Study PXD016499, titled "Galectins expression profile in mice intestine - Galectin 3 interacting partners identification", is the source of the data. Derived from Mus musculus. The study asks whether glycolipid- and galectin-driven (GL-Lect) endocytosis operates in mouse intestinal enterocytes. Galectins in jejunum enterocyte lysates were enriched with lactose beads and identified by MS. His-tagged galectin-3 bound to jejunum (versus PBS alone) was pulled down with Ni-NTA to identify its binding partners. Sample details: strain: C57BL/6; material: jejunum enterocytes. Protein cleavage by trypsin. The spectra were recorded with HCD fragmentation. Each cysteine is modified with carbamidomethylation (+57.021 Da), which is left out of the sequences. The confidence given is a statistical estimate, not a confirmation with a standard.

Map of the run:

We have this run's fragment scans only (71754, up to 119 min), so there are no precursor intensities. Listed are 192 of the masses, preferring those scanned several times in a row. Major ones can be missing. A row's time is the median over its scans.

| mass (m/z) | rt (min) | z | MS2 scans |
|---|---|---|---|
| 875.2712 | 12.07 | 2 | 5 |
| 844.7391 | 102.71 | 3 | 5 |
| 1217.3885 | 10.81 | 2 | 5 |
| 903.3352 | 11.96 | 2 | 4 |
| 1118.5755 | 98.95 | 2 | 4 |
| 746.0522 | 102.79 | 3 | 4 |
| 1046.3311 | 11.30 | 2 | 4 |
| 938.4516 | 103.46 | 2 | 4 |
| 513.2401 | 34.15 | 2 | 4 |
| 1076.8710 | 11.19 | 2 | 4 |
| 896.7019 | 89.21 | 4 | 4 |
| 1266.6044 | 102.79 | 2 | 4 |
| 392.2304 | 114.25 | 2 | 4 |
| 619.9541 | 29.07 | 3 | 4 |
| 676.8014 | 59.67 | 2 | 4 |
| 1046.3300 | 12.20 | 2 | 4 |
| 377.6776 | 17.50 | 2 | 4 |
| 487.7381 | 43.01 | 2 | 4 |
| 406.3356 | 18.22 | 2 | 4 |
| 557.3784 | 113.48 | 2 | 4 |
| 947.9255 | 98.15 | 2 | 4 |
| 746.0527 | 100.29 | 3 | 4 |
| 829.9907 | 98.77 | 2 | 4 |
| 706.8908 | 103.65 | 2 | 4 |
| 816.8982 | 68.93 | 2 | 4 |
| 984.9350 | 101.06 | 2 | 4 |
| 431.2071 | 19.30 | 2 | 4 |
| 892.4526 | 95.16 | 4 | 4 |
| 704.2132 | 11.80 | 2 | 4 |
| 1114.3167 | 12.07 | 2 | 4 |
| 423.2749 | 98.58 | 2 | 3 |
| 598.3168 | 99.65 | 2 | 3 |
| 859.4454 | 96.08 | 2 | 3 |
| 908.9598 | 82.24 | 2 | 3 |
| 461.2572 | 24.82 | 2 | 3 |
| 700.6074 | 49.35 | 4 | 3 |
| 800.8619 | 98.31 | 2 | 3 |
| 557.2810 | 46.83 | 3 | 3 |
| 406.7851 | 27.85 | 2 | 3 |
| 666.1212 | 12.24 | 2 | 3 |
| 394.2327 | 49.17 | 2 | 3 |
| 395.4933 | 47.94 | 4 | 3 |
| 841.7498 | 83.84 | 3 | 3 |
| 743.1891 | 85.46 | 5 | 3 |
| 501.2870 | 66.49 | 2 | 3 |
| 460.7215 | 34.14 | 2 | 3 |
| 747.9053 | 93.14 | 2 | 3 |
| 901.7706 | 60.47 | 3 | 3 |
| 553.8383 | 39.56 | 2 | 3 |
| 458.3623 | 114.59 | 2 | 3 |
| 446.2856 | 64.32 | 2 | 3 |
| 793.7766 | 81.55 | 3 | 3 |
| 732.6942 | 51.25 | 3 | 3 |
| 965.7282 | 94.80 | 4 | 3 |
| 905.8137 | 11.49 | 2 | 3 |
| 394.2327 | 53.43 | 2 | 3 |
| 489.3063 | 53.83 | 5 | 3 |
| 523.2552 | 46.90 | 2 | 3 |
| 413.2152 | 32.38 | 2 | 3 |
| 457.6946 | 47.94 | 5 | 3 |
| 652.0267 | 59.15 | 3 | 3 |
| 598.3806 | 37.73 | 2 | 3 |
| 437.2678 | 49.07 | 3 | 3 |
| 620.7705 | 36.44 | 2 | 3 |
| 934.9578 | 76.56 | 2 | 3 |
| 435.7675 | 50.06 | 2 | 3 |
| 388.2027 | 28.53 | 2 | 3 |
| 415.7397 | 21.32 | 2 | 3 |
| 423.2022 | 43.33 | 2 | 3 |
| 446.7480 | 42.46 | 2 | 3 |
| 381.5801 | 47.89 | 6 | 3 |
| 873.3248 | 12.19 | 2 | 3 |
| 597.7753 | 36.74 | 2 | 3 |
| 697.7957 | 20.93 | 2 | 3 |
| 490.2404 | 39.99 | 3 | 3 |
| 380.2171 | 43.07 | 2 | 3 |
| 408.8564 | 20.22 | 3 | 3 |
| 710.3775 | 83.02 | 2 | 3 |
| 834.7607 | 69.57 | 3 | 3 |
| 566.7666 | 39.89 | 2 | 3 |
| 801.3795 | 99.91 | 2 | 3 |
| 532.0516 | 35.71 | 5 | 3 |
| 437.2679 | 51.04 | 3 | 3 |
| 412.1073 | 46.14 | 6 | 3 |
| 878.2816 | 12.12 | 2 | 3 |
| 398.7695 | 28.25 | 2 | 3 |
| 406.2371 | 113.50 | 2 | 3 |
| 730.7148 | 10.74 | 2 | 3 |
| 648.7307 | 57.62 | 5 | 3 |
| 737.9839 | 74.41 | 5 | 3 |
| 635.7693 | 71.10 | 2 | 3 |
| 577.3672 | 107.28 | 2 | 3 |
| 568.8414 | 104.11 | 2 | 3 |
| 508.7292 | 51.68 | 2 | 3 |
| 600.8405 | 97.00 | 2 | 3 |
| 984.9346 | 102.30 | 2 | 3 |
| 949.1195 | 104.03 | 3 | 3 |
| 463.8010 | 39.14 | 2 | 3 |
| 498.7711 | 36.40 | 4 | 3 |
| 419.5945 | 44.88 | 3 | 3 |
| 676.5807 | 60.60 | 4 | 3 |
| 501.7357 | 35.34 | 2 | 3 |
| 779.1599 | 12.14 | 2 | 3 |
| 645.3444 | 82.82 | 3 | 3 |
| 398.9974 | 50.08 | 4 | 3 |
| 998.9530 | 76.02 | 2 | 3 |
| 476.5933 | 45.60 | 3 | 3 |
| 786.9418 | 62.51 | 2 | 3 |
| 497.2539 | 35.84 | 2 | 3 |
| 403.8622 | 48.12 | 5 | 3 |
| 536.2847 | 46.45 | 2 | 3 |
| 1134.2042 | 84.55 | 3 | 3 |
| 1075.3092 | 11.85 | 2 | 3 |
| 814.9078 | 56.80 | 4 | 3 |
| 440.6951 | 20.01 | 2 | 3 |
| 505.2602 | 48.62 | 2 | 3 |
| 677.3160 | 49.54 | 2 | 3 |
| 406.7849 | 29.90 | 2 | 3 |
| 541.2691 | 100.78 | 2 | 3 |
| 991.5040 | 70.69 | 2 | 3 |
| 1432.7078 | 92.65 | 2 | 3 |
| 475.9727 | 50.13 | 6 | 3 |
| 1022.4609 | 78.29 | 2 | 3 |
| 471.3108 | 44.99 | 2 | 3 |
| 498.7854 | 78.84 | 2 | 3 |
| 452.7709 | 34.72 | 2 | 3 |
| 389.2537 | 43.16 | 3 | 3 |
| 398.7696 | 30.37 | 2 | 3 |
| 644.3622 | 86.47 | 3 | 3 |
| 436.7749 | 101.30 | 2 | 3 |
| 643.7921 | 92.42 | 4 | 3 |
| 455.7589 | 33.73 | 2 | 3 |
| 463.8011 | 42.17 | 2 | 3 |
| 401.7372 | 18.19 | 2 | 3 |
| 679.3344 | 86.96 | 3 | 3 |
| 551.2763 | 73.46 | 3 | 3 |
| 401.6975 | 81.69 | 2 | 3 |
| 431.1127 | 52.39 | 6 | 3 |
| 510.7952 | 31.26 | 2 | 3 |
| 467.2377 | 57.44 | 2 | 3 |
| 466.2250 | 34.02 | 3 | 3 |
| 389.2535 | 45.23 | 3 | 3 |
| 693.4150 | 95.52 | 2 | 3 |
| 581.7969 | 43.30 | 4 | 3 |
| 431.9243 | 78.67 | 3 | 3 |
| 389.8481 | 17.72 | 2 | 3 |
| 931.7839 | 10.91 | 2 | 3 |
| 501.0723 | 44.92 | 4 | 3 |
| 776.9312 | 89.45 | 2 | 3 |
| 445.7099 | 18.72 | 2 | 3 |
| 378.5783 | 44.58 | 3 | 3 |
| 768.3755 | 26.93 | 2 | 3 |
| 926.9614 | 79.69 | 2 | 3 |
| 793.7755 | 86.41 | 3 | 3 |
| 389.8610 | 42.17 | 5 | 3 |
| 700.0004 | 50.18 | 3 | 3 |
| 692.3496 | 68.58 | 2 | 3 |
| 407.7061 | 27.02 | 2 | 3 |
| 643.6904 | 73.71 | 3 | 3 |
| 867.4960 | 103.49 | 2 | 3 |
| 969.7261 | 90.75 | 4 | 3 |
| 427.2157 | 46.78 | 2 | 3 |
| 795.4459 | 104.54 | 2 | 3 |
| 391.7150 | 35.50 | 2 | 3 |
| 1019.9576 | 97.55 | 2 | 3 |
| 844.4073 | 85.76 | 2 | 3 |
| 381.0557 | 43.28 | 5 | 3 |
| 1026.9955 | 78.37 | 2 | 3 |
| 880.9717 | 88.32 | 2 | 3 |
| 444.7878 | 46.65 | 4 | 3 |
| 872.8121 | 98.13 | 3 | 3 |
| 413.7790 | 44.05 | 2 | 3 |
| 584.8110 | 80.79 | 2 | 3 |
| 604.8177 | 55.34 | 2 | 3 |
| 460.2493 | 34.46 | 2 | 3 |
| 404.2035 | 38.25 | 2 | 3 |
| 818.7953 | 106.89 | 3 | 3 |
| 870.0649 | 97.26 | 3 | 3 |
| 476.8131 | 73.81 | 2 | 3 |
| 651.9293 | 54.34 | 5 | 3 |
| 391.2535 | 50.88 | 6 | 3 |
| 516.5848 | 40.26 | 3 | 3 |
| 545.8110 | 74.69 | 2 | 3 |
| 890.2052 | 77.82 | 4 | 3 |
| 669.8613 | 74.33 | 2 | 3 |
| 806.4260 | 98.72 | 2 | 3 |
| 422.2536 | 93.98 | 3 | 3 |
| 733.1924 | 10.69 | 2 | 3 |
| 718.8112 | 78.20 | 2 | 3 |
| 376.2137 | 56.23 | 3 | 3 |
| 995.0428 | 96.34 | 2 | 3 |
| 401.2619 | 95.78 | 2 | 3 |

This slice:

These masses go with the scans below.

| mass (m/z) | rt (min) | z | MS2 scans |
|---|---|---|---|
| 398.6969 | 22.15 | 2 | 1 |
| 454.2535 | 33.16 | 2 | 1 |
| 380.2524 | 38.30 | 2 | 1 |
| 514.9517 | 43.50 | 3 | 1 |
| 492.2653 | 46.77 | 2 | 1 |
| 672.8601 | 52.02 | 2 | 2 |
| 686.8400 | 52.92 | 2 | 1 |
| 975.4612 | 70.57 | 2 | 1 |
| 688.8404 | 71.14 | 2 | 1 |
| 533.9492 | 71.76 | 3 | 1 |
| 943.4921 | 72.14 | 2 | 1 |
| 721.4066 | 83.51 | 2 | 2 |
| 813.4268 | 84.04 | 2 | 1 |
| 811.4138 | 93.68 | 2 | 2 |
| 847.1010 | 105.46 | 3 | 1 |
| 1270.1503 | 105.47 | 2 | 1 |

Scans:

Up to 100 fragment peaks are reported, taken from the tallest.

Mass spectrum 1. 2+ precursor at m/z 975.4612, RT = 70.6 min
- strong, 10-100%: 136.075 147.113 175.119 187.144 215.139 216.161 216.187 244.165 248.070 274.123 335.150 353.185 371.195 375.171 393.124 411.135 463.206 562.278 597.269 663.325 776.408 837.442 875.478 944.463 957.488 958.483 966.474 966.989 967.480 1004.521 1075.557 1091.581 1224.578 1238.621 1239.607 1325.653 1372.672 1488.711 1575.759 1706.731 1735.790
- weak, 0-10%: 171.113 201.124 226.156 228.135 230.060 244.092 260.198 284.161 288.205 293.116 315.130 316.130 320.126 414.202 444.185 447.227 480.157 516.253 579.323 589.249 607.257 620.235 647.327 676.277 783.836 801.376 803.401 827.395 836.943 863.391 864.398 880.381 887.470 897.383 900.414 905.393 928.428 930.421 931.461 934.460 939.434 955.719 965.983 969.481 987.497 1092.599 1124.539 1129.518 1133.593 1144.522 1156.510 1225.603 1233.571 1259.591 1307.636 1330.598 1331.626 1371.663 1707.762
Annotated peaks: 175.119 y1, 335.150 y2, 463.206 y3, 562.278 y4, 663.325 y5, 776.408 y6, 875.478 y7, 1004.521 y8, 1075.557 y9, 1238.621 y10, 1325.653 y11, 1488.711 y12, 1575.759 y13, 1735.790 y14, 215.139 b2, 375.171 b3, 987.497 y8-NH3, 1307.636 y11-H2O, 607.257 b5-H2O, 1156.510 b10-H2O, 187.144 a2, 201.124 int(TV), 228.135 int(VQ), 230.060 int(CS-H2O), 248.070 int(CS), 274.123 int(LC), 393.124 int(CSY-H2O), 411.135 int(CSY), 136.075 imm. Y
Peptide call: TLCSYSYAEVLTVQCR
Est. probability: 0.99

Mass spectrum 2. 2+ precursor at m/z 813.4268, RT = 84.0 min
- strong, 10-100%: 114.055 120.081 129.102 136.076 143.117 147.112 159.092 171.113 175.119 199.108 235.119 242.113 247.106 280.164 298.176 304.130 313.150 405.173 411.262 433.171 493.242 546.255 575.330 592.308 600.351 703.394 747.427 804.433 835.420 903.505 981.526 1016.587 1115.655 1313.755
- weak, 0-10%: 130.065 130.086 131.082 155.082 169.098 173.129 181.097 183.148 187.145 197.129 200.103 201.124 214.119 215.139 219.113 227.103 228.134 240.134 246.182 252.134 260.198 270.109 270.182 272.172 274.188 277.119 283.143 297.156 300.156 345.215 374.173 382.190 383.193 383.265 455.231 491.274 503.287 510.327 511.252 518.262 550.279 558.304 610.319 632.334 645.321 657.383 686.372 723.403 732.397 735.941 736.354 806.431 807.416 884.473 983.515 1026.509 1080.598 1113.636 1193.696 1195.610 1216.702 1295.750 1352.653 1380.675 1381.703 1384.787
Annotated peaks: 147.112 y1, 246.182 y2, 600.351 y5, 747.427 y6, 884.473 y7, 981.526 y8, 491.274 y8++, 1080.598 y9, 1193.696 y10, 247.106 b2, 304.130 b3, 433.171 b4, 546.255 b5, 645.321 b6, 1026.509 b9, 1380.675 b12, 129.102 y1-H2O, 130.086 y1-NH3, 219.113 a2, 405.173 a4, 518.262 a5, 804.433 precursor-H2O++, 300.156 int(GEL), 382.190 int(PHF), 550.279 int(PHFPA), 736.354 int(PHFPAW), 120.081 imm. F, 136.076 imm. Y, 159.092 imm. W
Peptide call: [+26.0157]-YGGELVPHFPAWVK
Est. probability: 0.85
Next best: something else 0.15

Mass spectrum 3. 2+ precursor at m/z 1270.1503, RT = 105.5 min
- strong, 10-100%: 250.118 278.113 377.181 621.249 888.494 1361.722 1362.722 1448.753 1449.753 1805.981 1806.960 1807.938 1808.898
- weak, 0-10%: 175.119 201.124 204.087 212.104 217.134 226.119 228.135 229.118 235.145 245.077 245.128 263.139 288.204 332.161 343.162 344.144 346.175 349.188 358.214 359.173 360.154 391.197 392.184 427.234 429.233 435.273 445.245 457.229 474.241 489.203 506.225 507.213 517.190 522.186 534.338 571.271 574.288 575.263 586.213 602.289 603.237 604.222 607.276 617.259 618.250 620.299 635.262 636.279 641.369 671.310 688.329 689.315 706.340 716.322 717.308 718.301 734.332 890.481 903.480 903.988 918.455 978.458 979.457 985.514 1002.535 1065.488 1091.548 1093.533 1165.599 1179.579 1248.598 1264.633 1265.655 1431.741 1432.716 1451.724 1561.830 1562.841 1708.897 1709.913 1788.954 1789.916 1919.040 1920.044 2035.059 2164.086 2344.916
Annotated peaks: 175.119 y1, 288.204 y2, 435.273 y3, 534.338 y4, 888.494 y7, 1002.535 y8, 1165.599 y9, 1361.722 y11, 1448.753 y12, 1561.830 y13, 1708.897 y14, 903.480 y15++, 1919.040 y16, 278.113 b2, 377.181 b3, 506.225 b4, 621.249 b5, 734.332 b6, 978.458 b8, 1091.548 b9, 985.514 y8-NH3, 1431.741 y12-NH3, 359.173 b3-H2O, 360.154 b3-NH3, 489.203 b4-NH3, 603.237 b5-H2O, 604.222 b5-NH3, 716.322 b6-H2O, 717.308 b6-NH3, 250.118 a2, 349.188 a3, 706.340 a6, 201.124 int(LS), 212.104 int(NP), 217.134 int(PF-CO), 226.119 int(PQ), 229.118 int(VE), 235.145 int(YV-CO), 245.077 int(ED), 245.128 int(PF), 263.139 int(YV), 344.144 int(VED), 358.214 int(IPF), 392.184 int(YVE), 445.245 int(PFLS), 457.229 int(VEDI), 641.369 int(PFLSPV), 979.457 b8 isotope, 1362.722 y11 isotope, 1449.753 y12 isotope, 1562.841 y13 isotope, 1709.913 y14 isotope, 1920.044 y16 isotope
Peptide call: NYVEDIPFLSPVYNPQEVFIR
Est. probability: 0.99

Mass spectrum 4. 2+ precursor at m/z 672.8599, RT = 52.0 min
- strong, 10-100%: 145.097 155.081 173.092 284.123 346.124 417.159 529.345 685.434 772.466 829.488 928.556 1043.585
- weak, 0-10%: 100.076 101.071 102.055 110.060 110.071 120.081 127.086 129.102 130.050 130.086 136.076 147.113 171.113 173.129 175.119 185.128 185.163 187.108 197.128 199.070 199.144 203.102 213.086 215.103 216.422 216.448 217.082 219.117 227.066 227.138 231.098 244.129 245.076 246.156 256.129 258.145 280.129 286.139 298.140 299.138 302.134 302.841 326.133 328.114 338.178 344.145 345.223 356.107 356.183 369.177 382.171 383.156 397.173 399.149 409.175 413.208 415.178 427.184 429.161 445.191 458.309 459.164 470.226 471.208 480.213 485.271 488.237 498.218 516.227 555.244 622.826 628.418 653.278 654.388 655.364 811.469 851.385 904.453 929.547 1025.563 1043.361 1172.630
Annotated peaks: 175.119 y1, 246.156 y2, 345.223 y3, 458.309 y4, 529.345 y5, 628.418 y6, 685.434 y7, 772.466 y8, 829.488 y9, 928.556 y10, 1043.585 y11, 1172.630 y12, 173.092 b2, 302.134 b3, 417.159 b4, 516.227 b5, 811.469 y9-H2O, 1025.563 y11-H2O, 155.081 b2-H2O, 284.123 b3-H2O, 399.149 b4-H2O, 498.218 b5-H2O, 555.244 b6-H2O, 145.097 a2, 488.237 a5, 171.113 int(VA), 185.128 int(AL), 187.108 int(DV-CO), 203.102 int(TE-CO), 213.086 int(TE-H2O), 215.103 int(DV), 217.082 int(ED-CO), 227.066 int(ED-H2O), 231.098 int(TE), 244.129 int(VGS), 245.076 int(ED), 326.133 int(EDV-H2O), 328.114 int(TED-H2O), 344.145 int(EDV), 346.124 int(TED), 445.191 int(TEDV), 102.055 imm. E
Peptide call: ATEDVGSGVALVAR
Est. probability: 0.99

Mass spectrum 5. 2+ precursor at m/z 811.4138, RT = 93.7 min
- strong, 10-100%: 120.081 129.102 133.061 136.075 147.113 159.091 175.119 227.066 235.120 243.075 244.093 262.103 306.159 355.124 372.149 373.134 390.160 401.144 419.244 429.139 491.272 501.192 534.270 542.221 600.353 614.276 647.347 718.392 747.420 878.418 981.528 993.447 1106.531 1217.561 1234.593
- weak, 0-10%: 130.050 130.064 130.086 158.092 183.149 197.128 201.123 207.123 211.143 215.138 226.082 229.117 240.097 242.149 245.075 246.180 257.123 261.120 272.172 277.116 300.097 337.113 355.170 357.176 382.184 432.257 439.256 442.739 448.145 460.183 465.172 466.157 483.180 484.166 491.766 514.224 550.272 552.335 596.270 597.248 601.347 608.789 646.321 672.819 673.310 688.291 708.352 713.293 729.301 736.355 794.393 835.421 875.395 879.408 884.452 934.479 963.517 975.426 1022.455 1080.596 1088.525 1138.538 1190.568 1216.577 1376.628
Annotated peaks: no assignments
Peptide call: unassigned

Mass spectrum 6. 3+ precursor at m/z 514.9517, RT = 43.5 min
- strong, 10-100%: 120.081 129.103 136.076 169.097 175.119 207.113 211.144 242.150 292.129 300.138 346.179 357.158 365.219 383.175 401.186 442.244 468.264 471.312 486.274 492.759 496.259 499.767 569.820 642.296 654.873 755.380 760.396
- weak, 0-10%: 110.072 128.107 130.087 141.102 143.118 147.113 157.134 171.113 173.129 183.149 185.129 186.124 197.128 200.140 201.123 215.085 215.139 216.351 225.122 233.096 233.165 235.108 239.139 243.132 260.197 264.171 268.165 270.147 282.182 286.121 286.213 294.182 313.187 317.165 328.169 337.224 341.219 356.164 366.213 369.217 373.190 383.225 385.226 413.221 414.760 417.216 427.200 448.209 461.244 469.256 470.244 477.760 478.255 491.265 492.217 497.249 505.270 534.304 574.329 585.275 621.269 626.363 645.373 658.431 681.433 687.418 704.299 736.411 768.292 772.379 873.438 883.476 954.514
Annotated peaks: 175.119 y1, 585.275 y5, 642.296 y6, 755.380 y7, 883.476 y8, 442.244 y8++, 954.514 y9, 477.760 y9++, 534.304 y10++, 569.820 y11++, 626.363 y12++, 654.873 y13++, 736.411 y14++, 235.108 b2, 292.129 b3, 207.113 a2, 242.150 int(GLA), 110.072 imm. H, 136.076 imm. Y
Peptide call: AYGLALAKLGHASDR
Est. probability: 0.99

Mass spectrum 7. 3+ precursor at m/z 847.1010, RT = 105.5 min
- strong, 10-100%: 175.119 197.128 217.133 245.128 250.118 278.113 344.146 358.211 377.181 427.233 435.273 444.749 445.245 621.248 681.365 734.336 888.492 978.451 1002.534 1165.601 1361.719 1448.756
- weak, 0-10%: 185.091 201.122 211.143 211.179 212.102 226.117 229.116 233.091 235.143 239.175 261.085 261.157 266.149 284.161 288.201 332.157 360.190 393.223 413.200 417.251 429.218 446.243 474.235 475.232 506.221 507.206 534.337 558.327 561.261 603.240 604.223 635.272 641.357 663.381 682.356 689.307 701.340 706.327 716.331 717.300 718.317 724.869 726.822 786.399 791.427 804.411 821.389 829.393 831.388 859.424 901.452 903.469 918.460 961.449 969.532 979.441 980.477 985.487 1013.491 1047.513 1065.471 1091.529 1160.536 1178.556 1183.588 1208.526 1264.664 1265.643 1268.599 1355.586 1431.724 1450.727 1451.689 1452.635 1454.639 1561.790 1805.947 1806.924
Same neutral mass as scan 3, in a different charge state and at about the same time. Recurring here: that scan's y3, y4, y7, y8, y9, y11, y12 and y15++.
Annotated peaks: 175.119 y1, 288.201 y2, 435.273 y3, 534.337 y4, 663.381 y5, 791.427 y6, 888.492 y7, 444.749 y7++, 1002.534 y8, 1165.601 y9, 1264.664 y10, 1361.719 y11, 681.365 y11++, 1448.756 y12, 724.869 y12++, 1805.947 y15, 903.469 y15++, 278.113 b2, 377.181 b3, 506.221 b4, 621.248 b5, 734.336 b6, 831.388 b7, 978.451 b8, 1091.529 b9, 1178.556 b10, 1431.724 y12-NH3, 261.085 b2-NH3, 603.240 b5-H2O, 604.223 b5-NH3, 716.331 b6-H2O, 717.300 b6-NH3, 250.118 a2, 185.091 int(SP), 197.128 int(PV), 201.122 int(LS), 211.143 int(IP), 212.102 int(NP), 217.133 int(PF-CO), 226.117 int(PQ), 229.116 int(VE), 245.128 int(PF), 261.157 int(FL), 266.149 int(SPV-H2O), 284.161 int(SPV), 344.146 int(VED), 358.211 int(IPF), 360.190 int(PVY), 445.245 int(PFLS), 474.235 int(PVYN), 507.206 int(YVED)
Peptide call: NYVEDIPFLSPVYNPQEVFIR
Est. probability: 0.99

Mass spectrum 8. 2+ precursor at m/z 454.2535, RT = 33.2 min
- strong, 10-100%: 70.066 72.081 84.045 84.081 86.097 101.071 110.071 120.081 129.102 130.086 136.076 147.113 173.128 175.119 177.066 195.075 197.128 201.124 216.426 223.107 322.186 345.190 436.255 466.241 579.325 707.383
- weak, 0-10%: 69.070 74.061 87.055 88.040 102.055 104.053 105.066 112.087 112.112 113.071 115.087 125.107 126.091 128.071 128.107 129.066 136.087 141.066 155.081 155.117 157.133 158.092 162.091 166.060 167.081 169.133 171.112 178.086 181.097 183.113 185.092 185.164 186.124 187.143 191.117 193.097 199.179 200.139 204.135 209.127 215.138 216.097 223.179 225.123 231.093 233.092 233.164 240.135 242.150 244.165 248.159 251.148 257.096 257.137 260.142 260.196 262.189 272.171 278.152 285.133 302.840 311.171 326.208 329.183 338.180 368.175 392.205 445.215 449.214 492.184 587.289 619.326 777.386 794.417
Annotated peaks: 175.119 y1, 338.180 y2, 466.241 y3, 579.325 y4, 707.383 y5, 794.417 y6, 201.124 b2, 329.183 b3, 158.092 y1-NH3, 449.214 y3-NH3, 777.386 y6-NH3, 183.113 b2-H2O, 311.171 b3-H2O, 173.128 a2, 84.045 imm. Q-NH3, 86.097 imm. L/I, 101.071 imm. Q, 112.087 imm. R-NH3, 136.076 imm. Y
Peptide call: LSQLQYR
Est. probability: 0.99

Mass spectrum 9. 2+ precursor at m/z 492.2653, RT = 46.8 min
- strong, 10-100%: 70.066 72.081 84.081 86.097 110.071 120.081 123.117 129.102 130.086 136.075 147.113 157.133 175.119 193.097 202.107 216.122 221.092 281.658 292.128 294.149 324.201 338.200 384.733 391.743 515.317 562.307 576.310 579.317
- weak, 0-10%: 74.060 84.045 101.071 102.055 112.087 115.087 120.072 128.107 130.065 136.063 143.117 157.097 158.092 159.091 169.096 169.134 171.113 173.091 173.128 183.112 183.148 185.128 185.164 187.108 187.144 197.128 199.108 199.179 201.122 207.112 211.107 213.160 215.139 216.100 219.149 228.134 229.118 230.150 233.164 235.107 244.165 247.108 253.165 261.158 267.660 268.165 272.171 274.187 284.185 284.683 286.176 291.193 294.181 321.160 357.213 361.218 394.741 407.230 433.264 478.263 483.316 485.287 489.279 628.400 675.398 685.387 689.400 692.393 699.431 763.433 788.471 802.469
Annotated peaks: 147.113 y1, 294.149 y2, 407.230 y3, 478.263 y4, 579.317 y5, 692.393 y6, 763.433 y7, 221.092 b2, 292.128 b3, 129.102 y1-H2O, 130.086 y1-NH3, 230.150 y2-CH4SO, 515.317 y5-CH4SO, 628.400 y6-CH4SO, 193.097 a2, 268.165 int(AIT-H2O), 286.176 int(AIT), 357.213 int(AITA), 74.060 imm. T, 84.081 imm. K-NH3, 86.097 imm. L/I, 136.075 imm. Y
Peptide call: GYAITALM[+15.9949]K
Est. probability: 0.75
Next best: GYALTAIM[+15.9949]K 0.25
These differ only by I and L, which have the same mass.

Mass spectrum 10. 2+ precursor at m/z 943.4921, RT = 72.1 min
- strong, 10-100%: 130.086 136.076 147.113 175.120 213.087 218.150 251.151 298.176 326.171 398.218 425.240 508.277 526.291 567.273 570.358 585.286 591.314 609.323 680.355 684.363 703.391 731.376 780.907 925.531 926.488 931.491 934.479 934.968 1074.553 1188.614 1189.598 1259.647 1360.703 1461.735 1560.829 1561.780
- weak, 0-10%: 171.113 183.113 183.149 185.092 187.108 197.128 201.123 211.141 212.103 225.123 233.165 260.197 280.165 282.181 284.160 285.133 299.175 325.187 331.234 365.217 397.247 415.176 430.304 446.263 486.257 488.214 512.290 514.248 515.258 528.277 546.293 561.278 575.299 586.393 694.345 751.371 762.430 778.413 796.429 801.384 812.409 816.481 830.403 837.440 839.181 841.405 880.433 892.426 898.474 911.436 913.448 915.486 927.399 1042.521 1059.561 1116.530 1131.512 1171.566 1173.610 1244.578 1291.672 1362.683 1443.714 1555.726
Annotated peaks: 147.113 y1, 218.150 y2, 331.234 y3, 446.263 y4, 575.299 y5, 703.391 y6, 816.481 y7, 1059.561 y9, 1188.614 y10, 1259.647 y11, 1360.703 y12, 1461.735 y13, 731.376 y13++, 1560.829 y14, 780.907 y14++, 837.440 y15++, 213.087 b2, 326.171 b3, 425.240 b4, 526.291 b5, 1555.726 b14, 130.086 y1-NH3, 201.123 y2-NH3, 1042.521 y9-NH3, 1171.566 y10-NH3, 1443.714 y13-H2O, 508.277 b5-H2O, 609.323 b6-H2O, 680.355 b7-H2O, 185.092 a2, 298.176 a3, 397.247 a4, 934.479 precursor-H2O++, 934.968 precursor-NH3++, 171.113 int(GI), 486.257 int(DIKE)
Peptide call: [+26.0157]-EGIVTTAEQDIKEDIAK
Est. probability: 0.90

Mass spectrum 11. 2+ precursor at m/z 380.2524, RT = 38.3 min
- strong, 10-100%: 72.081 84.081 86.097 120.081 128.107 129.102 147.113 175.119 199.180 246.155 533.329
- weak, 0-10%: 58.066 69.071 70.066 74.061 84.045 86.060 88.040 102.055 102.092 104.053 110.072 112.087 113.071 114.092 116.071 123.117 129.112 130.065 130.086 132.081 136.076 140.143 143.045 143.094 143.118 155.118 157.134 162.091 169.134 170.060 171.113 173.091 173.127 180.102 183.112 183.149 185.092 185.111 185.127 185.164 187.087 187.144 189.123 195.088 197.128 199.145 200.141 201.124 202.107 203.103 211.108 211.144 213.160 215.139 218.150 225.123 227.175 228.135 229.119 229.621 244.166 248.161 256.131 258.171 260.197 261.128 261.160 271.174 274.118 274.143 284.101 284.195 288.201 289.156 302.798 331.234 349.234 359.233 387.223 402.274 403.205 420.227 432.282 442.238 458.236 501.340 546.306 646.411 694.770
Annotated peaks: 147.113 y1, 260.197 y2, 331.234 y3, 432.282 y4, 533.329 y5, 646.411 y6, 227.175 b2, 129.102 y1-H2O, 130.086 y1-NH3, 199.180 a2, 387.223 int(ITTA), 74.061 imm. T, 84.081 imm. K-NH3, 86.097 imm. L/I
Peptide call: LITTALK
Est. probability: 0.70
Next best: ILTTALK 0.30
These differ only by I and L, which have the same mass.

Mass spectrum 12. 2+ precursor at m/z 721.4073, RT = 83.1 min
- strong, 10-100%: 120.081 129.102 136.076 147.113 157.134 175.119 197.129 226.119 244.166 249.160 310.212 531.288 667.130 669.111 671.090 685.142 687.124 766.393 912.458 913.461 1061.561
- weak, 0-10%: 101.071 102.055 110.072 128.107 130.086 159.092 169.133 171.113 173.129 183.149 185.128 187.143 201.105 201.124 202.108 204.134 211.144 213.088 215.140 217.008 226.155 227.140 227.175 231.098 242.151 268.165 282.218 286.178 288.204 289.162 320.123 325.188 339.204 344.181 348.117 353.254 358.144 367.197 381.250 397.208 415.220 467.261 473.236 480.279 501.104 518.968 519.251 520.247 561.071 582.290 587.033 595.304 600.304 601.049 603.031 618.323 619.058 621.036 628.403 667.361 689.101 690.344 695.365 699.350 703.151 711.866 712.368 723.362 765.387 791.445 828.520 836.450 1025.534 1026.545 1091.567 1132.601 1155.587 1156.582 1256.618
Annotated peaks: 147.113 y1, 204.134 y2, 367.197 y3, 480.279 y4, 595.304 y5, 723.362 y6, 836.450 y7, 1061.561 y9, 531.288 y9++, 1132.601 y10, 197.129 b2, 310.212 b3, 381.250 b4, 129.102 y1-H2O, 130.086 y1-NH3, 169.133 a2, 282.218 a3, 353.254 a4, 242.151 int(GLA), 339.204 int(PQI), 467.261 int(PQIQ), 582.290 int(PQIQD), 101.071 imm. Q, 136.076 imm. Y
Peptide call: [+26.0157]-LGLAPQIQDLYGK
Est. probability: 0.85
Next best: something else 0.15

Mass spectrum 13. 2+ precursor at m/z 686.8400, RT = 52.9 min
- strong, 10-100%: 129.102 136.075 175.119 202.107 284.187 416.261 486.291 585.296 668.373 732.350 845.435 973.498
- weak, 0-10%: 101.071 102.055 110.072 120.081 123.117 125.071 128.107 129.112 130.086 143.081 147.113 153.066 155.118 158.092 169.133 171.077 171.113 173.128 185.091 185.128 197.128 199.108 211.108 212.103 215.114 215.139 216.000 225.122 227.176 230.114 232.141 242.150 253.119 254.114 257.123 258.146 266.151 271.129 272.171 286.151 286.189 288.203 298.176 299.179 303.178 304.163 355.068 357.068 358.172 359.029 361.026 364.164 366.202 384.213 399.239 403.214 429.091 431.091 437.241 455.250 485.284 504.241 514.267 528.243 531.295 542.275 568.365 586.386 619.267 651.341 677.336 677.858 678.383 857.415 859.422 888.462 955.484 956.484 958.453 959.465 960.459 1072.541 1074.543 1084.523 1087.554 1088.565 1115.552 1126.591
Annotated peaks: 175.119 y1, 304.163 y2, 504.241 y4, 619.267 y5, 732.350 y6, 845.435 y7, 973.498 y8, 171.077 b2, 528.243 b5, 158.092 y1-NH3, 286.151 y2-H2O, 358.172 y3-NH3, 955.484 y8-H2O, 1084.523 y9-NH3, 542.275 y9-H2O++, 153.066 b2-H2O, 254.114 b3-H2O, 143.081 a2, 101.071 imm. Q, 102.055 imm. E, 129.112 imm. R
Peptide call: [+42.0106]-GATQQILDEAER
Est. probability: 0.85
Next best: something else 0.15

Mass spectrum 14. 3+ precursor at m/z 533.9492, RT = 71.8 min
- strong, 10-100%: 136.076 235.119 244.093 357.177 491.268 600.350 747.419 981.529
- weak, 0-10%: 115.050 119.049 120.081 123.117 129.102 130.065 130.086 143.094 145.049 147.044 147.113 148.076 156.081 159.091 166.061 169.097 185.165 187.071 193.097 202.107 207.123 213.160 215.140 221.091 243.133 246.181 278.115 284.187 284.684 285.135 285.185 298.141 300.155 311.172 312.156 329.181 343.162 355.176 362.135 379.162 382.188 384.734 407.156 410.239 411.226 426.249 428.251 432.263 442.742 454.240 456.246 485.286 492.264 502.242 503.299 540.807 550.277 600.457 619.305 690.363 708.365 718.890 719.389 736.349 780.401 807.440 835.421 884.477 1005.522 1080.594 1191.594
Relative to scan 2, this peptide measures about 26.01 Da lighter. The peaks in common include scan 2's y1, y2, y5, y6, y7, y8, y8++ and y9. Shifted by that mass: that scan's b2 to 221.091, b3 to 278.115, b4 to 407.156, b6 to 619.305.
Annotated peaks: 147.113 y1, 246.181 y2, 432.263 y3, 503.299 y4, 600.350 y5, 747.419 y6, 884.477 y7, 442.742 y7++, 981.529 y8, 491.268 y8++, 1080.594 y9, 540.807 y9++, 718.890 y13++, 221.091 b2, 278.115 b3, 407.156 b4, 619.305 b6, 129.102 y1-H2O, 130.086 y1-NH3, 485.286 y4-H2O, 193.097 a2, 379.162 a4, 115.050 int(GG), 169.097 int(PA), 185.165 int(LV-CO), 187.071 int(GE), 207.123 int(PH-CO), 213.160 int(LV), 215.140 int(EL-CO), 235.119 int(PH), 243.133 int(EL), 244.093 int(GGE), 285.135 int(HF), 300.155 int(GEL), 355.176 int(PAW), 357.177 int(GGEL), 382.188 int(PHF), 502.242 int(FPAW), 550.277 int(PHFPA), 120.081 imm. F, 136.076 imm. Y, 159.091 imm. W, 719.389 y13++ isotope
Peptide call: YGGELVPHFPAWVK
Est. probability: 0.99

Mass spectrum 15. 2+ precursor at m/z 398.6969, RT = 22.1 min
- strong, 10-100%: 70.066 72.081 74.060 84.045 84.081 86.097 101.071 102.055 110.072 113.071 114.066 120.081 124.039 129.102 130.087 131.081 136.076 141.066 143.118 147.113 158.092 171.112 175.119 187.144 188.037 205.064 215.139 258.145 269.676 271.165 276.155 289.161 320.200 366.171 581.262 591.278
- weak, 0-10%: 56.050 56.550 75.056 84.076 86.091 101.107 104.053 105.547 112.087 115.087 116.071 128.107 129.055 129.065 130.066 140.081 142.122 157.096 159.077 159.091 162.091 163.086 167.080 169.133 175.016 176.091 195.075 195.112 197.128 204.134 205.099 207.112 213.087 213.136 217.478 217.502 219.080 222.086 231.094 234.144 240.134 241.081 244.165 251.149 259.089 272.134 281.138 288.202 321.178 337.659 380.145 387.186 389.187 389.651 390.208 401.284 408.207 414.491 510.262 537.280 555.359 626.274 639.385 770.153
Annotated peaks: 147.113 y1, 234.144 y2, 321.178 y3, 408.207 y4, 626.274 y6, 171.112 b2, 258.145 b3, 389.187 b4, 129.102 y1-H2O, 130.087 y1-NH3, 240.134 b3-H2O, 143.118 a2, 84.081 imm. K-NH3, 86.097 imm. L/I, 101.107 imm. K, 104.053 imm. M
Peptide call: GISMSSSK
Est. probability: 0.99

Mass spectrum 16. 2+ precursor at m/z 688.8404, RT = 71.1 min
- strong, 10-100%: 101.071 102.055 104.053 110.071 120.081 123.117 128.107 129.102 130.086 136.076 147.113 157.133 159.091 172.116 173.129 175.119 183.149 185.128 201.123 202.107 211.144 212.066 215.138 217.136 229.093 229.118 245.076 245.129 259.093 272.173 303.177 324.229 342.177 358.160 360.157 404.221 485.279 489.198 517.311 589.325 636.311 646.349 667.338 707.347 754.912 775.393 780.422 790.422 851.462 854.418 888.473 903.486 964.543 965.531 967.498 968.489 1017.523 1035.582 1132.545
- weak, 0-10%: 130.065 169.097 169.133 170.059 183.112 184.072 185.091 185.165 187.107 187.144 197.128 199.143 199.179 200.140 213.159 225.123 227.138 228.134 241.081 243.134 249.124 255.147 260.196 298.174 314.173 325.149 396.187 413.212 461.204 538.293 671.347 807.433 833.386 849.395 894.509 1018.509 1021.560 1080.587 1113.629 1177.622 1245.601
Annotated peaks: 175.119 y1, 303.177 y2, 404.221 y3, 517.311 y4, 646.349 y5, 775.393 y6, 888.473 y7, 1017.523 y8, 1132.545 y9, 245.129 b2, 360.157 b3, 489.198 b4, 217.136 a2, 461.204 a4, 358.160 int(LDE), 101.071 imm. Q, 102.055 imm. E, 104.053 imm. M
Peptide call: MLDEIEELTQR
Est. probability: 0.99
Another precursor seems to contribute: NNIALALEVTYR [z=2] - 229.093 b2, 342.177 b3, 413.212 b4, 538.293 y4, 667.338 y5, 780.422 y6, 851.462 y7, 964.543 y8, 1035.582 y9

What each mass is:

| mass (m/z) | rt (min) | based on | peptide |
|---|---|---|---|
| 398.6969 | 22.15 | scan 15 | GISMSSSK |
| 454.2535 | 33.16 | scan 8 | LSQLQYR |
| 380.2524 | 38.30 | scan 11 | LITTALK (I or L uncertain) |
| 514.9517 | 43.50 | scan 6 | AYGLALAKLGHASDR |
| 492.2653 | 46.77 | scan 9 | GYAITALM[+15.9949]K (I or L uncertain) |
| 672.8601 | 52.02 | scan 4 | ATEDVGSGVALVAR |
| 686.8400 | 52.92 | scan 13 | [+42.0106]-GATQQILDEAER |
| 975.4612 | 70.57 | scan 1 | TLCSYSYAEVLTVQCR |
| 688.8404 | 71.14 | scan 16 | MLDEIEELTQR |
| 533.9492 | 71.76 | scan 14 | YGGELVPHFPAWVK |
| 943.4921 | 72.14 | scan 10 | [+26.0157]-EGIVTTAEQDIKEDIAK |
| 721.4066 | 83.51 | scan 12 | [+26.0157]-LGLAPQIQDLYGK |
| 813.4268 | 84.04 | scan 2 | [+26.0157]-YGGELVPHFPAWVK |
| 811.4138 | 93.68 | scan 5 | no label |
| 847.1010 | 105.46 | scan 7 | NYVEDIPFLSPVYNPQEVFIR |
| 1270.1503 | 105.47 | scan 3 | NYVEDIPFLSPVYNPQEVFIR |